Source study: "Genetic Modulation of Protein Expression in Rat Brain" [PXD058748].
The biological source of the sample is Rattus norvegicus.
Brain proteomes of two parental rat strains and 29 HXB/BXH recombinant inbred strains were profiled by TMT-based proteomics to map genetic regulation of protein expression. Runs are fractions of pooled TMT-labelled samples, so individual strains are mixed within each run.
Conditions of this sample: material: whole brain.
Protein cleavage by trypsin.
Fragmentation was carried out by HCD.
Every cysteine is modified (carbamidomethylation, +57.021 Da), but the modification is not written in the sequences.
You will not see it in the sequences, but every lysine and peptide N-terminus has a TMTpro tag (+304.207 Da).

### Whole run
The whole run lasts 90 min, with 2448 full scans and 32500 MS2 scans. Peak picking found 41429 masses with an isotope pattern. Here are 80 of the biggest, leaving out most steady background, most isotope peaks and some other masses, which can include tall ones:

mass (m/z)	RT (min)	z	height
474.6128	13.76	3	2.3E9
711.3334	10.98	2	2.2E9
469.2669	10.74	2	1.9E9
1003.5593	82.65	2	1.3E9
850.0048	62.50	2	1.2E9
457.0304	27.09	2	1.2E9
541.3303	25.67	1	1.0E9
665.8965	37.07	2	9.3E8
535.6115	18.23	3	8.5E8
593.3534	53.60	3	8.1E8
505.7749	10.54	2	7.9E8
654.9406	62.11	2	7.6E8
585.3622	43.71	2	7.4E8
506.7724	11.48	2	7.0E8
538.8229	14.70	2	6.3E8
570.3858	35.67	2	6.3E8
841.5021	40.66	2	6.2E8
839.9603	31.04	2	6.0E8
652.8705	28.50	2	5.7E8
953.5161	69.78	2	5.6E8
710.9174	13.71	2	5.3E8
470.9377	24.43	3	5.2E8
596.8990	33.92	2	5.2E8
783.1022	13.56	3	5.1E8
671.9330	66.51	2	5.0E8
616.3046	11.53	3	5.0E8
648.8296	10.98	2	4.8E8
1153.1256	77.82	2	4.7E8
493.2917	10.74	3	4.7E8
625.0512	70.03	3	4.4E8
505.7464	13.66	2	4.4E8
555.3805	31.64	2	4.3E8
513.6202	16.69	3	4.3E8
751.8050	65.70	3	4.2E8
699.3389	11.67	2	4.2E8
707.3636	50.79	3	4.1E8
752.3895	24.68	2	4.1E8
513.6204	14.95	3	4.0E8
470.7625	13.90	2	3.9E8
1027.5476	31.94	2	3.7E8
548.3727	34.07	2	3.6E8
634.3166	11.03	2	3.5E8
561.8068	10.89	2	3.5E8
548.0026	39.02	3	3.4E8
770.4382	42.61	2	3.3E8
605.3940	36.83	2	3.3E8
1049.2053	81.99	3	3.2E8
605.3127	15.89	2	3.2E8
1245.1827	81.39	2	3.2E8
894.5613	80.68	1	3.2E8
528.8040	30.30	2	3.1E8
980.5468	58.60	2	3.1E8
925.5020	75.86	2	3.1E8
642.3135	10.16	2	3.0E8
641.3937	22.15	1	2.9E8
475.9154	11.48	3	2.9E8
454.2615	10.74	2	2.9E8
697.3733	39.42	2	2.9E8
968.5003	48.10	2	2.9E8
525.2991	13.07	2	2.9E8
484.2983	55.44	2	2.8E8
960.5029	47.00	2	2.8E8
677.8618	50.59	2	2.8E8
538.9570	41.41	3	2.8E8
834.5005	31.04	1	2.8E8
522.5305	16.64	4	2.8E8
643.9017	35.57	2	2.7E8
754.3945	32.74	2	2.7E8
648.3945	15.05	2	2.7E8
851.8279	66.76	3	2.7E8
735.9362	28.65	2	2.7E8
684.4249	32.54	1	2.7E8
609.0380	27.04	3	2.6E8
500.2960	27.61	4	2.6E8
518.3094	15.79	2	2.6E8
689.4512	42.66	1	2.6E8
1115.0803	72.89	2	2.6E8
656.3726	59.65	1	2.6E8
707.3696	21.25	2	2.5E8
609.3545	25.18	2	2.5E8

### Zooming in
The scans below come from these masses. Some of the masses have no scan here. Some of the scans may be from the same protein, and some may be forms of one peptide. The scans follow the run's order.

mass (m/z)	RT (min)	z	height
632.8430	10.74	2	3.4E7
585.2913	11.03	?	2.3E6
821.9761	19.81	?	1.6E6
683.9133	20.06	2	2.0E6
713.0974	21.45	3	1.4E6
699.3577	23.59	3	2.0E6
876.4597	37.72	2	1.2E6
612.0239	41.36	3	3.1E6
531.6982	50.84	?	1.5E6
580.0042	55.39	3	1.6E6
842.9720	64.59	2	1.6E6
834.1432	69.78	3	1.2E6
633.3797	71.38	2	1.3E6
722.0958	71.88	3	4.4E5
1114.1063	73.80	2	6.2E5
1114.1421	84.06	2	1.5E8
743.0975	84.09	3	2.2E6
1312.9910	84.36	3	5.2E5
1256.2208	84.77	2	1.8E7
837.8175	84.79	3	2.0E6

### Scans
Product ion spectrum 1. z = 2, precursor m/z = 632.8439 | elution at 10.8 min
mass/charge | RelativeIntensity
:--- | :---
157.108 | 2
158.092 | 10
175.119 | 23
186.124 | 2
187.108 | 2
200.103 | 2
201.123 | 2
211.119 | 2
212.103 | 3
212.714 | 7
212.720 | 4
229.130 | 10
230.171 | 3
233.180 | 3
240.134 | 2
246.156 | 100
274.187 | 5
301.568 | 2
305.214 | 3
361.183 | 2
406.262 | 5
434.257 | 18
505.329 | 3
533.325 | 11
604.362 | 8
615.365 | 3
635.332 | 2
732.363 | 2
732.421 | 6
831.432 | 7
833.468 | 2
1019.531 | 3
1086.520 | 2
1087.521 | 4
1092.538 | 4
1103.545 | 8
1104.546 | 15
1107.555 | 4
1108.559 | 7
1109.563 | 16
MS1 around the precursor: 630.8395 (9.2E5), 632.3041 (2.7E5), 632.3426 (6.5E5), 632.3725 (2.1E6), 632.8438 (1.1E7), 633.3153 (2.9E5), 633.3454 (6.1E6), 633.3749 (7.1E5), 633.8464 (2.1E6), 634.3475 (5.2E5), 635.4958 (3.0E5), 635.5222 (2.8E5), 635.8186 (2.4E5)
Fragment ions: {"175.119": "y1", "246.156": "y2", "361.183": "y3", "732.363": "y7", "831.432": "y8", "434.257": "b1", "533.325": "b2", "604.362": "b3", "732.421": "b4", "833.468": "b5", "1019.531": "b7", "157.108": "y1-H2O", "158.092": "y1-NH3", "229.130": "y2-NH3", "406.262": "a1", "505.329": "a2", "200.103": "internal AQ", "305.214": "tag ion"}
Ranked matches:
1. EVAQTADAR | firm
From: 1-phosphatidylinositol 4,5-bisphosphate phosphodiesterase gamma-1 (Plcg1, P10686)

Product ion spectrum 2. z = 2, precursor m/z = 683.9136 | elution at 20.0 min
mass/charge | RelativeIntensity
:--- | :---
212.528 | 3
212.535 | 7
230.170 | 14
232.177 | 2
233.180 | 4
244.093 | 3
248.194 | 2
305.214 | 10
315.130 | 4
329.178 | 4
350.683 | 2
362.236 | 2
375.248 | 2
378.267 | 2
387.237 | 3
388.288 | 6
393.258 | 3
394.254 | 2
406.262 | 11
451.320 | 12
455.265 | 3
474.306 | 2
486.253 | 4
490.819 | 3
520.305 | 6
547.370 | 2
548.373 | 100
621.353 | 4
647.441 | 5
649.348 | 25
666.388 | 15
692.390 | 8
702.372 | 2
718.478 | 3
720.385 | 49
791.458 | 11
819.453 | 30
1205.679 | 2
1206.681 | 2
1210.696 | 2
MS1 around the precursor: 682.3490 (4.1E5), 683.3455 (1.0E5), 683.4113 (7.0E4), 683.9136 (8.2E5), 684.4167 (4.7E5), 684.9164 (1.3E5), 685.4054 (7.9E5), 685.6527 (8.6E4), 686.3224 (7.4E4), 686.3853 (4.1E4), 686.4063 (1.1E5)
Fragment ions: {"451.320": "y1", "548.373": "y2", "647.441": "y3", "718.478": "y4", "406.262": "b1", "520.305": "b2", "649.348": "b3", "720.385": "b4", "819.453": "b5", "702.372": "b4-H2O", "378.267": "a1", "621.353": "a3", "692.390": "a4", "791.458": "a5", "244.093": "internal NE", "315.130": "internal NEA", "305.214": "tag ion"}
Ranked matches:
1. TNEAVPK | firm
From: Contactin-5 (Cntn5, P97527)

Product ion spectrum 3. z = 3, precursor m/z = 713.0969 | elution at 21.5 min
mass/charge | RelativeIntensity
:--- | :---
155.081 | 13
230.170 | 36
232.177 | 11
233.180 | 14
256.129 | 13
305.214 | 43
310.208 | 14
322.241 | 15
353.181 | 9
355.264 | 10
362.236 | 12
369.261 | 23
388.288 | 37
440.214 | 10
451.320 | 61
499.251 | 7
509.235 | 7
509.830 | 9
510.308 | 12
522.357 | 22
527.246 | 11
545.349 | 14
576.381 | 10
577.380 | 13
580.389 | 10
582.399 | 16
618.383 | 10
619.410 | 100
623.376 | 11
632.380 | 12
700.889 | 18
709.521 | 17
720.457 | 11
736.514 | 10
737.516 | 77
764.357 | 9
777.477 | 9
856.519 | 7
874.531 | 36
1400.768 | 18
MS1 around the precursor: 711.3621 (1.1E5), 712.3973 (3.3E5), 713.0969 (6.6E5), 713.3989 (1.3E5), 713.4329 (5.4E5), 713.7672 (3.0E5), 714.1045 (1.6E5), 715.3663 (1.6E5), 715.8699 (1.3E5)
Fragment ions: {"451.320": "y1", "522.357": "y2", "619.410": "y3", "310.208": "y3++", "720.457": "y4", "777.477": "y5", "874.531": "y6", "1400.768": "y12", "700.889": "y12++", "737.516": "b1", "369.261": "b1++", "509.830": "b4++", "545.349": "b5++", "632.380": "b7++", "856.519": "y6-H2O", "623.376": "b7-H2O++", "709.521": "a1", "155.081": "internal PG", "256.129": "internal PSA", "353.181": "internal PPSA", "440.214": "internal PPSAS", "527.246": "internal PPSASS", "305.214": "tag ion"}
Ranked matches:
1. KPPSASSPGTPAK | firm
From: Golgi reassembly-stacking protein 1 (Gorasp1, O35254)

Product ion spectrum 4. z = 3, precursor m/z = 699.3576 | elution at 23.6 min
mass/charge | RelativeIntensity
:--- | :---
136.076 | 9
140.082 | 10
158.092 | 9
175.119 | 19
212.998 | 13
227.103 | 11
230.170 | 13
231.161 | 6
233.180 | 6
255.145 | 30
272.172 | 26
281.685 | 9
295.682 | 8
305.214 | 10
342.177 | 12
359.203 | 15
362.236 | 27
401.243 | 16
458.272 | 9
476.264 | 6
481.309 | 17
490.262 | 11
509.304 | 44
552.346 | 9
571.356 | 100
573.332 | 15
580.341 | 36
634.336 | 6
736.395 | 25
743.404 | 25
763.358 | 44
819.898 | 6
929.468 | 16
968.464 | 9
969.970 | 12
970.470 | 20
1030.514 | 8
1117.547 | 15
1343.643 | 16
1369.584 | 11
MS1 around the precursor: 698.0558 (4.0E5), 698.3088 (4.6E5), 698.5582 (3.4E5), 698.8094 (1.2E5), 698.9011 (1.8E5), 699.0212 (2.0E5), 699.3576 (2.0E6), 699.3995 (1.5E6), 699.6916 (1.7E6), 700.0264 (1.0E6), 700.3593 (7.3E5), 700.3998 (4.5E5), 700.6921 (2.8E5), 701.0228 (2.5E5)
Fragment ions: {"175.119": "y1", "272.172": "y2", "359.203": "y3", "458.272": "y4", "571.356": "y5", "743.404": "y7", "929.468": "y9", "1030.514": "y10", "1117.547": "y11", "1343.643": "y13", "231.161": "b1++", "295.682": "b2++", "490.262": "b5++", "763.358": "b11++", "819.898": "b12++", "158.092": "y1-NH3", "255.145": "y2-NH3", "342.177": "y3-NH3", "573.332": "b2-NH3", "736.395": "b3-NH3", "227.103": "internal PE", "136.076": "imm Y", "305.214": "tag ion"}
Ranked matches:
1. REYPESTGEGDLVSPR | firm
From: G protein-regulated inducer of neurite outgrowth 1 (Gprin1, A0A8I6AJM0)

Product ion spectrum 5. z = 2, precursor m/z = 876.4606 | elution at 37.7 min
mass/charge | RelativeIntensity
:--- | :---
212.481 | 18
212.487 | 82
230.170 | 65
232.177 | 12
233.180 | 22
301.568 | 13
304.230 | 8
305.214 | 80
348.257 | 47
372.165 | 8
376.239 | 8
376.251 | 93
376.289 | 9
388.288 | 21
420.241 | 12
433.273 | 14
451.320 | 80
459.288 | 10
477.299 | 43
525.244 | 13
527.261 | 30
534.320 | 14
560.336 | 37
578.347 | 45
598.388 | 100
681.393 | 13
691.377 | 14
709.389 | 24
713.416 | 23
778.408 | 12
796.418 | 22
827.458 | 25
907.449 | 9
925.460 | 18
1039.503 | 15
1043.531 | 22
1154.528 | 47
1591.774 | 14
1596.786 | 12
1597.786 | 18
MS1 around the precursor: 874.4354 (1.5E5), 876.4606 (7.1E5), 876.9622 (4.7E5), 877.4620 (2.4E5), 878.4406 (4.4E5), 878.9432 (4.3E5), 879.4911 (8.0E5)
Fragment ions: {"451.320": "y1", "598.388": "y2", "713.416": "y3", "827.458": "y4", "1043.531": "y6", "376.251": "b1", "477.299": "b2", "578.347": "b3", "709.389": "b4", "796.418": "b5", "925.460": "b6", "1039.503": "b7", "1154.528": "b8", "459.288": "b2-H2O", "560.336": "b3-H2O", "691.377": "b4-H2O", "778.408": "b5-H2O", "907.449": "b6-H2O", "348.257": "a1", "681.393": "a4", "305.214": "tag ion"}
Ranked matches:
1. ATTMSENDFK | firm
From: Junctional adhesion molecule B (Jam2, Q3MHC0)

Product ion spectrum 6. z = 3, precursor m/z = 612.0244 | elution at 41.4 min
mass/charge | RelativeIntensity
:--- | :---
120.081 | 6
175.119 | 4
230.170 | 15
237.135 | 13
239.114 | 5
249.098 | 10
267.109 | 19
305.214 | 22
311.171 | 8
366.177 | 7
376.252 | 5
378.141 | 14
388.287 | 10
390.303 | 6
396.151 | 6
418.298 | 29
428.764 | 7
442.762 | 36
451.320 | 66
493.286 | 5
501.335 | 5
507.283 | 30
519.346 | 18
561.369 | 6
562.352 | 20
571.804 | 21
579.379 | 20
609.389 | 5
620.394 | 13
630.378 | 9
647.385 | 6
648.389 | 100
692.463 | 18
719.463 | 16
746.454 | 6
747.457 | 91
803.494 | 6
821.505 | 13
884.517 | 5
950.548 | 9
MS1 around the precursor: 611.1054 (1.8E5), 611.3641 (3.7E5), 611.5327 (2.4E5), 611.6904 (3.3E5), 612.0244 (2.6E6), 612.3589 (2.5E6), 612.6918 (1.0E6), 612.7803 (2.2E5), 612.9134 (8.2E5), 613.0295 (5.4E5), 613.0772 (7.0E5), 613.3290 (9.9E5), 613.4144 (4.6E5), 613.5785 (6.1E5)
Fragment ions: {"451.320": "y1", "579.379": "y2", "692.463": "y3", "821.505": "y4", "950.548": "y5", "418.298": "b1", "519.346": "b2", "648.389": "b3", "747.457": "b4", "884.517": "b5", "442.762": "b5++", "507.283": "b6++", "571.804": "b7++", "561.369": "y2-H2O", "562.352": "y2-NH3", "803.494": "y4-H2O", "501.335": "b2-H2O", "630.378": "b3-H2O", "390.303": "a1", "620.394": "a3", "719.463": "a4", "237.135": "internal VH", "239.114": "internal HE-CO", "249.098": "internal HE-H2O", "267.109": "internal HE", "366.177": "internal EVH", "378.141": "internal HEE-H2O", "396.151": "internal HEE", "305.214": "tag ion"}
Ranked matches:
1. LTEVHEELQK | firm
From: Hook microtubule-tethering protein 1 (Hook1, A0ABK0LH30)

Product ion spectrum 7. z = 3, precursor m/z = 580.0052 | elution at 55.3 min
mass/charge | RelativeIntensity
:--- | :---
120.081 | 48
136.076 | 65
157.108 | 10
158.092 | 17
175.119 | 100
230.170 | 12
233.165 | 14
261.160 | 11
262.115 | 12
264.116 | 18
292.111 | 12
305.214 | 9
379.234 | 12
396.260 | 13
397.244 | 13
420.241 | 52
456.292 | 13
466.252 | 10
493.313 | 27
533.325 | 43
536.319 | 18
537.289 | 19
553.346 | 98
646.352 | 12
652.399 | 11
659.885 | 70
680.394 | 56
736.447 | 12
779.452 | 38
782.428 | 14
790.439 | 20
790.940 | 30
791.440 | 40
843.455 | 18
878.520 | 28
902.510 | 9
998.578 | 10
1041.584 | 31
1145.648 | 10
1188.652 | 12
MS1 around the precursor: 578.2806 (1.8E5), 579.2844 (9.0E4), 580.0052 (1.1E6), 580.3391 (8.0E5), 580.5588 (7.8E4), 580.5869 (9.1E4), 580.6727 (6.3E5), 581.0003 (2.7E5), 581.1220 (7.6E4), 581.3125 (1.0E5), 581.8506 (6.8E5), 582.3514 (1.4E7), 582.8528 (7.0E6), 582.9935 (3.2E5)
Fragment ions: {"175.119": "y1", "456.292": "y4", "553.346": "y5", "659.885": "y11++", "420.241": "b1", "533.325": "b2", "680.394": "b3", "843.455": "b4", "157.108": "y1-H2O", "158.092": "y1-NH3", "536.319": "y5-NH3", "779.452": "y7-NH3", "878.520": "y8-NH3", "1041.584": "y9-NH3", "1188.652": "y10-NH3", "652.399": "a3", "233.165": "internal LF-CO", "261.160": "internal LF", "379.234": "internal PPLA", "120.081": "imm F", "136.076": "imm Y", "305.214": "tag ion"}
Ranked matches:
1. DLFYVSRPPLAR | firm
From: Ras/Rap GTPase-activating protein SynGAP (Syngap1, Q9QUH6)

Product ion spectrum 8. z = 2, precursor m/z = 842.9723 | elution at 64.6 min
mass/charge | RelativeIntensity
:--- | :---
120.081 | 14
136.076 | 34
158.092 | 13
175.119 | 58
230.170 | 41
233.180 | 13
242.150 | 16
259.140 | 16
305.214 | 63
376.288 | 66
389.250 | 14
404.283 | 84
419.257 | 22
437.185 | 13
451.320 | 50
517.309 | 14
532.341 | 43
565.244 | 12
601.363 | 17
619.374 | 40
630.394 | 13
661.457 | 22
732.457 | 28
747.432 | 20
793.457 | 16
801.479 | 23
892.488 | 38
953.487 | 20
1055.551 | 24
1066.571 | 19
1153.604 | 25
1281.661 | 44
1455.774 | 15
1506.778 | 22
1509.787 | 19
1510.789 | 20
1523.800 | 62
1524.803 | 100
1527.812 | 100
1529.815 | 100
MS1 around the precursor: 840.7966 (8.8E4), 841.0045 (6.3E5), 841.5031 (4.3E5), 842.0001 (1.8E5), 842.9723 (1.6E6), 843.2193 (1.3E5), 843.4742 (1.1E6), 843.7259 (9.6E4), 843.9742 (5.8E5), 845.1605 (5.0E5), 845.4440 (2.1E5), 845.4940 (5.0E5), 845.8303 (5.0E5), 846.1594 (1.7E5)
Fragment ions: {"175.119": "y1", "389.250": "y3", "517.309": "y4", "630.394": "y5", "793.457": "y6", "953.487": "y7", "1066.571": "y8", "1153.604": "y9", "1281.661": "y10", "404.283": "b1", "532.341": "b2", "619.374": "b3", "732.457": "b4", "892.488": "b5", "1055.551": "b6", "158.092": "y1-NH3", "259.140": "y2-NH3", "601.363": "b3-H2O", "376.288": "a1", "242.150": "internal LQ", "437.185": "internal LCY", "565.244": "internal CYLQ", "136.076": "imm Y", "305.214": "tag ion"}
Ranked matches:
1. VQSLCYLQLTR | firm
From: WD repeat and FYVE domain-containing protein 1 (Wdfy1, A0A0G2K3L8)

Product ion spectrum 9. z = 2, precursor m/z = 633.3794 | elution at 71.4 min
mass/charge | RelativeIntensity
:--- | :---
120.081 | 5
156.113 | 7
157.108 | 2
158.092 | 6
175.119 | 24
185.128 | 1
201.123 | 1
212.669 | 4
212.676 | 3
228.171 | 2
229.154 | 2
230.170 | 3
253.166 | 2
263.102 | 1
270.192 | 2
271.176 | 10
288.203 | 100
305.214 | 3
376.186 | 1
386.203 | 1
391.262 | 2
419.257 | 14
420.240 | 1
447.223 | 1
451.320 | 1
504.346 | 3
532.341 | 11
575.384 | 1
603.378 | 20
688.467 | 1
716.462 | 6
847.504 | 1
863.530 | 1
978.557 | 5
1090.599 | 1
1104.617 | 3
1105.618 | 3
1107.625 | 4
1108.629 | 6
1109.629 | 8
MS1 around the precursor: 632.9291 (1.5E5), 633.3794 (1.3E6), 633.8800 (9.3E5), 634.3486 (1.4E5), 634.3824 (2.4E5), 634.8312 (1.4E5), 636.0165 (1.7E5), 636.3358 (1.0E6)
Fragment ions: {"175.119": "y1", "288.203": "y2", "847.504": "y7", "419.257": "b1", "532.341": "b2", "603.378": "b3", "716.462": "b4", "863.530": "b5", "978.557": "b6", "157.108": "y1-H2O", "158.092": "y1-NH3", "270.192": "y2-H2O", "271.176": "y2-NH3", "386.203": "y3-NH3", "391.262": "a1", "504.346": "a2", "575.384": "a3", "688.467": "a4", "185.128": "internal LA", "263.102": "internal FD", "376.186": "internal IFD", "447.223": "internal AIFD", "120.081": "imm F", "305.214": "tag ion"}
Ranked matches:
1. NLAIFDLR | firm
From: Meiosis regulator for oocyte development (Mios, D3Z9C0)

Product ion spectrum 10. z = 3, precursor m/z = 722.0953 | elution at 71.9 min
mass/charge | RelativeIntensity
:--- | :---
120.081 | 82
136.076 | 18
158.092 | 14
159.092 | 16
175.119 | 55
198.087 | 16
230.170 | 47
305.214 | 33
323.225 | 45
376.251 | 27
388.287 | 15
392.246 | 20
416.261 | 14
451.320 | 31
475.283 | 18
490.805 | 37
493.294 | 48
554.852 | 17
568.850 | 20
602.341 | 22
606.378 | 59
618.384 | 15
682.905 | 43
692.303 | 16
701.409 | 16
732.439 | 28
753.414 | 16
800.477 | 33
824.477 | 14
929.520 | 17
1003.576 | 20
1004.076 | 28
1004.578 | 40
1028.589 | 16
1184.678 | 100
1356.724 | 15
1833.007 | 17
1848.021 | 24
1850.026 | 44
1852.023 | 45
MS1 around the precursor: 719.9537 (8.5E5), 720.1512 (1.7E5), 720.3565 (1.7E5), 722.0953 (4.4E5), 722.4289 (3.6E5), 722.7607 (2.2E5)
Fragment ions: {"175.119": "y1", "416.261": "y4", "602.341": "y5", "701.409": "y6", "800.477": "y7", "929.520": "y8", "1028.589": "y9", "1184.678": "y11", "1356.724": "y13", "376.251": "b1", "490.805": "b4++", "568.850": "b6++", "618.384": "b7++", "682.905": "b8++", "732.439": "b9++", "158.092": "y1-NH3", "159.092": "imm W", "305.214": "tag ion"}
Ranked matches:
1. AKGDGVVEVVWAGLR | firm
From: RCG51505, isoform CRA_a (Palm3, A6IYB5)

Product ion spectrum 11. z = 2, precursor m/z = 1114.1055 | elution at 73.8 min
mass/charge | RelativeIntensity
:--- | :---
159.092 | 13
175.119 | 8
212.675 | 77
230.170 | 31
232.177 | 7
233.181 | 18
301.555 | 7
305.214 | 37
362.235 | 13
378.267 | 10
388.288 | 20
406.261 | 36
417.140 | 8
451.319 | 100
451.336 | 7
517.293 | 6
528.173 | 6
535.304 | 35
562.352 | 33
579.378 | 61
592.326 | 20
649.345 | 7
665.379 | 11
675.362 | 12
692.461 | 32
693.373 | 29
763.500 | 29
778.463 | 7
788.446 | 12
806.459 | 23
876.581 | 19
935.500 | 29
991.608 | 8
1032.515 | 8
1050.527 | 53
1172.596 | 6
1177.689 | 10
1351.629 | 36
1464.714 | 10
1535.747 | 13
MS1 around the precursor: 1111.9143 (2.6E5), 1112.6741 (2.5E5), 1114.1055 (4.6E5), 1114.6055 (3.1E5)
Fragment ions: {"451.319": "y1", "579.378": "y2", "692.461": "y3", "763.500": "y4", "876.581": "y5", "991.608": "y6", "1177.689": "y7", "406.261": "b1", "535.304": "b2", "592.326": "b3", "693.373": "b4", "806.459": "b5", "935.500": "b6", "1050.527": "b7", "1351.629": "b9", "1464.714": "b10", "1535.747": "b11", "562.352": "y2-NH3", "517.293": "b2-H2O", "675.362": "b4-H2O", "788.446": "b5-H2O", "1032.515": "b7-H2O", "378.267": "a1", "665.379": "a4", "778.463": "a5", "417.140": "internal DWD", "159.092": "imm W", "305.214": "tag ion"}
Ranked matches:
1. TEGTLEDWDLAIQK | firm
From: Spliceosome associated factor 3, U4/U6 recycling protein (Sart3, D3ZAS8)

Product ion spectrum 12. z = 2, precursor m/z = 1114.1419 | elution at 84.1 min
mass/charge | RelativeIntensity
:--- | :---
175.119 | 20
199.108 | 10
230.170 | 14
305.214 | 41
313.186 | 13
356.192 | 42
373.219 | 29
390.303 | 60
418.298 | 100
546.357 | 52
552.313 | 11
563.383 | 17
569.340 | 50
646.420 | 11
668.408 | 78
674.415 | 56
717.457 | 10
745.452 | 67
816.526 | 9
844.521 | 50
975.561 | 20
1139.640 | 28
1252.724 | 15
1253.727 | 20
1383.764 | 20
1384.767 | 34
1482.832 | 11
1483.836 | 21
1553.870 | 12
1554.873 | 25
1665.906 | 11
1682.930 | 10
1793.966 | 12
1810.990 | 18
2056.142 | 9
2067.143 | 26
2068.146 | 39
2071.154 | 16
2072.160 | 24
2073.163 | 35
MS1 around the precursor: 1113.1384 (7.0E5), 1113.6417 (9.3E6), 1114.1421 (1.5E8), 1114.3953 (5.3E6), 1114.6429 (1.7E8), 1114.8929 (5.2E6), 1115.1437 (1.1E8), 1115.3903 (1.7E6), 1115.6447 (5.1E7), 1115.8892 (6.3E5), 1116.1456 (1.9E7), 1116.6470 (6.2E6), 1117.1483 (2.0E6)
Fragment ions: {"175.119": "y1", "373.219": "y3", "569.340": "y5", "668.408": "y6", "1139.640": "y11", "1252.724": "y12", "1383.764": "y13", "1482.832": "y14", "1553.870": "y15", "418.298": "b1", "546.357": "b2", "674.415": "b3", "745.452": "b4", "844.521": "b5", "975.561": "b6", "356.192": "y3-NH3", "552.313": "y5-NH3", "390.303": "a1", "646.420": "a3", "717.457": "a4", "816.526": "a5", "199.108": "internal PT", "305.214": "tag ion", "1253.727": "y12 isotope"}
Ranked matches:
1. LQQAVMLGALTEVPVPTR | firm
From: Electrogenic sodium bicarbonate cotransporter 1 (Slc4a4, Q9JI66)

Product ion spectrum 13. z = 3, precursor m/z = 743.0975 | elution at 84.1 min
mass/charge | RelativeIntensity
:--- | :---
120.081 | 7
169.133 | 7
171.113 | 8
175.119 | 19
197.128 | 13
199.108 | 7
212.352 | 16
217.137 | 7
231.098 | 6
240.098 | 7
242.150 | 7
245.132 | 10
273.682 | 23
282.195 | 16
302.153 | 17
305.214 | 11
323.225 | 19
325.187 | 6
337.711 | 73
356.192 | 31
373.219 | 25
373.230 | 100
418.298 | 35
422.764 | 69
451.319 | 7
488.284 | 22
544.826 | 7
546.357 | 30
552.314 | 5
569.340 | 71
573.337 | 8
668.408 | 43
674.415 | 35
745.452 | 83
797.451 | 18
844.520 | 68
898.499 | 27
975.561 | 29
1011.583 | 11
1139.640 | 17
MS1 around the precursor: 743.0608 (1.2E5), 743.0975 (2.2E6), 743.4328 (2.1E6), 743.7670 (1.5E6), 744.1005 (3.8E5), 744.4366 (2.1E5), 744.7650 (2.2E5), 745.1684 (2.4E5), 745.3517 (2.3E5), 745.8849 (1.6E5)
Same neutral mass as scan 12, at another charge and at about the same time. Recurring here: that scan's b4, b5, b6, y1, y3, y5, y6 and y11.
Fragment ions: {"175.119": "y1", "373.219": "y3", "569.340": "y5", "668.408": "y6", "797.451": "y7", "898.499": "y8", "1011.583": "y9", "1139.640": "y11", "418.298": "b1", "546.357": "b2", "674.415": "b3", "745.452": "b4", "844.520": "b5", "975.561": "b6", "356.192": "y3-NH3", "552.314": "y5-NH3", "169.133": "internal VP-CO", "171.113": "internal AV", "197.128": "internal VP", "199.108": "internal PT", "217.137": "internal ML-CO", "231.098": "internal TE", "242.150": "internal LGA", "245.132": "internal ML", "302.153": "internal AVM", "305.214": "tag ion"}
Ranked matches:
1. LQQAVMLGALTEVPVPTR | firm
From: Electrogenic sodium bicarbonate cotransporter 1 (Slc4a4, Q9JI66)

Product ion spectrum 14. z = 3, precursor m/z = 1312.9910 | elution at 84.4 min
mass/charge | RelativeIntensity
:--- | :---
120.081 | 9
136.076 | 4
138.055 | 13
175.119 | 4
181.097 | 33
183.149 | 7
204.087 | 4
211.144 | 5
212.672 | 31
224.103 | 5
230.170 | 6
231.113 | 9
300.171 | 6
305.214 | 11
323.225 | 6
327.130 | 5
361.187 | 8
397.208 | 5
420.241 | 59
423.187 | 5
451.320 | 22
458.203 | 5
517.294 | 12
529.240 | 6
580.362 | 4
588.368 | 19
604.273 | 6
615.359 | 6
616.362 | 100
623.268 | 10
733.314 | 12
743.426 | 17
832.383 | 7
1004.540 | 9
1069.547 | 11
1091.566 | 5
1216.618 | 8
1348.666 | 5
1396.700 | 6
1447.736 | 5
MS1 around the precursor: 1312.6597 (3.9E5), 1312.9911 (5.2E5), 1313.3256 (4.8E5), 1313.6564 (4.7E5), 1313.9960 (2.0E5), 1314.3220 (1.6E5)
Fragment ions: {"451.320": "y1", "580.362": "y2", "743.426": "y3", "1069.547": "y6", "1216.618": "y7", "420.241": "b1", "517.294": "b2", "616.362": "b3", "1004.540": "b7", "1091.566": "b8", "1348.666": "b11", "1447.736": "b12", "1396.700": "y9-CH4SO", "588.368": "a3", "183.149": "internal IP-CO", "211.144": "internal IP", "327.130": "internal PND", "397.208": "internal PLAD", "120.081": "imm F", "136.076": "imm Y", "305.214": "tag ion"}
Ranked matches:
1. DPVPSGFSAGEVLIPLADEYDPM[+15.9949]FPNDYEK | good
From: Splicing factor 45 (Rbm17, Q6AY02)

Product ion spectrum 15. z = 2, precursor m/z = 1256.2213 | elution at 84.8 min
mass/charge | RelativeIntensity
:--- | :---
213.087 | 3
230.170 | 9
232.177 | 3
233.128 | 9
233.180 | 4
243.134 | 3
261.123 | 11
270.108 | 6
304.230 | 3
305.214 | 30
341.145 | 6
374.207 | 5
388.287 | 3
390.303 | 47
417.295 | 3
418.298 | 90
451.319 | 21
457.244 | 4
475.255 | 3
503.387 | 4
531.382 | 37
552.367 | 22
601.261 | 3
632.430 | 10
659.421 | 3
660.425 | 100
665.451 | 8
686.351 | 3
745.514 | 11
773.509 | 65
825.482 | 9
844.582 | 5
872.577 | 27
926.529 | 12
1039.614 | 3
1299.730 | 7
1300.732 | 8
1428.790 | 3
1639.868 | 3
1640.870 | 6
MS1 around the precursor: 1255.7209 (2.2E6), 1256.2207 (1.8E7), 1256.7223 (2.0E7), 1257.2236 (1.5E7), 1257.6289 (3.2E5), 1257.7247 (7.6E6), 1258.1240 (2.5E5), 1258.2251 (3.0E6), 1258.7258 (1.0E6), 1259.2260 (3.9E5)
Fragment ions: {"451.319": "y1", "552.367": "y2", "665.451": "y3", "825.482": "y4", "926.529": "y5", "1039.614": "y6", "1299.730": "y8", "1639.868": "y12", "418.298": "b1", "531.382": "b2", "660.425": "b3", "773.509": "b4", "872.577": "b5", "390.303": "a1", "503.387": "a2", "632.430": "a3", "745.514": "a4", "844.582": "a5", "213.087": "internal PD", "233.128": "internal PY-CO", "243.134": "internal IE", "261.123": "internal PY", "270.108": "internal PDG", "341.145": "internal PDGA", "374.207": "internal PYI", "475.255": "internal PYIT", "601.261": "internal PDGAPY", "305.214": "tag ion", "1300.732": "y8 isotope", "1640.870": "y12 isotope"}
Ranked matches:
1. IIELVPDGAPYITCITK | firm
From: Sodium/potassium-transporting ATPase subunit beta-3 (Atp1b3, Q63377)

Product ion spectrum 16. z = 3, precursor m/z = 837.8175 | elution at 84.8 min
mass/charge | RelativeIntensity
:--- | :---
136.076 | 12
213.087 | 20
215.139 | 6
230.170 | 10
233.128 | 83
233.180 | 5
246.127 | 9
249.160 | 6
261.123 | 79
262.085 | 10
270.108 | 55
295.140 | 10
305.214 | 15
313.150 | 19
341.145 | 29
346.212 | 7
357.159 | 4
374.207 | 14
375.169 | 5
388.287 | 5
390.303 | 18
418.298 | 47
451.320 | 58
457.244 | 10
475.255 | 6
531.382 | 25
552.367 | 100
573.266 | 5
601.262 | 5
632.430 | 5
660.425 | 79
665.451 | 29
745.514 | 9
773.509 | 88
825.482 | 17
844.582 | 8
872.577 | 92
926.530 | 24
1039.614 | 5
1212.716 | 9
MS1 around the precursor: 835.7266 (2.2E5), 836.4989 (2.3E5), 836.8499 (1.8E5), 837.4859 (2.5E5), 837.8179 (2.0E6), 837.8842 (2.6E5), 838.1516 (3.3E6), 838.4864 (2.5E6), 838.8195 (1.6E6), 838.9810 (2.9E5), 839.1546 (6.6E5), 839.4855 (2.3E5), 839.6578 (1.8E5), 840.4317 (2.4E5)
The same neutral mass as scan 15, at another charge and at about the same time. Recurring here: that scan's b4, b5, y1, y2, y3, y4, y5 and y6.
Fragment ions: {"451.320": "y1", "552.367": "y2", "665.451": "y3", "825.482": "y4", "926.530": "y5", "1039.614": "y6", "418.298": "b1", "531.382": "b2", "660.425": "b3", "773.509": "b4", "872.577": "b5", "1212.716": "b9", "390.303": "a1", "632.430": "a3", "745.514": "a4", "844.582": "a5", "213.087": "internal PD", "215.139": "internal IT", "233.128": "internal PY-CO", "261.123": "internal PY", "262.085": "internal TC", "270.108": "internal PDG", "341.145": "internal PDGA", "357.159": "internal ITC-H2O", "374.207": "internal PYI", "375.169": "internal ITC", "475.255": "internal PYIT", "601.262": "internal PDGAPY", "136.076": "imm Y", "305.214": "tag ion"}
Ranked matches:
1. IIELVPDGAPYITCITK | firm
From: Sodium/potassium-transporting ATPase subunit beta-3 (Atp1b3, Q63377)

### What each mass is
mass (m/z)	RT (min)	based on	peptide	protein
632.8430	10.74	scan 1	EVAQTADAR	Plcg1
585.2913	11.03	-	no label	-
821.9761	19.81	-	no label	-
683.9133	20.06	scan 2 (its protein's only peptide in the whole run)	TNEAVPK	Cntn5 (rests on one peptide)
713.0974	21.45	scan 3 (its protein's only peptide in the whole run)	KPPSASSPGTPAK	Gorasp1 (rests on one peptide)
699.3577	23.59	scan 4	REYPESTGEGDLVSPR	Gprin1
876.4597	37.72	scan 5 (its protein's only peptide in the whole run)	ATTMSENDFK	Jam2 (rests on one peptide)
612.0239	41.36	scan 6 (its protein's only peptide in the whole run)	LTEVHEELQK	Hook1 (rests on one peptide)
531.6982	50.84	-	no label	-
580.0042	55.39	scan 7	DLFYVSRPPLAR	Syngap1
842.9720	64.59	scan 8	VQSLCYLQLTR	Wdfy1
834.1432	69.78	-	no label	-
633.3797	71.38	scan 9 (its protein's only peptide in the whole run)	NLAIFDLR	Mios (rests on one peptide)
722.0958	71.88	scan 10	AKGDGVVEVVWAGLR	Palm3
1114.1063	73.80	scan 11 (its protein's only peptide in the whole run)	TEGTLEDWDLAIQK	Sart3 (rests on one peptide)
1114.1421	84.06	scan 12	LQQAVMLGALTEVPVPTR	Slc4a4
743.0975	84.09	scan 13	LQQAVMLGALTEVPVPTR	Slc4a4
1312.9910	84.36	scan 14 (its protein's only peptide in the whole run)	DPVPSGFSAGEVLIPLADEYDPM[+15.9949]FPNDYEK	Rbm17 (rests on one peptide)
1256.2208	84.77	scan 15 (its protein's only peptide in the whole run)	IIELVPDGAPYITCITK	Atp1b3 (rests on one peptide)
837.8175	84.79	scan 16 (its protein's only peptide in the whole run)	IIELVPDGAPYITCITK	Atp1b3 (rests on one peptide)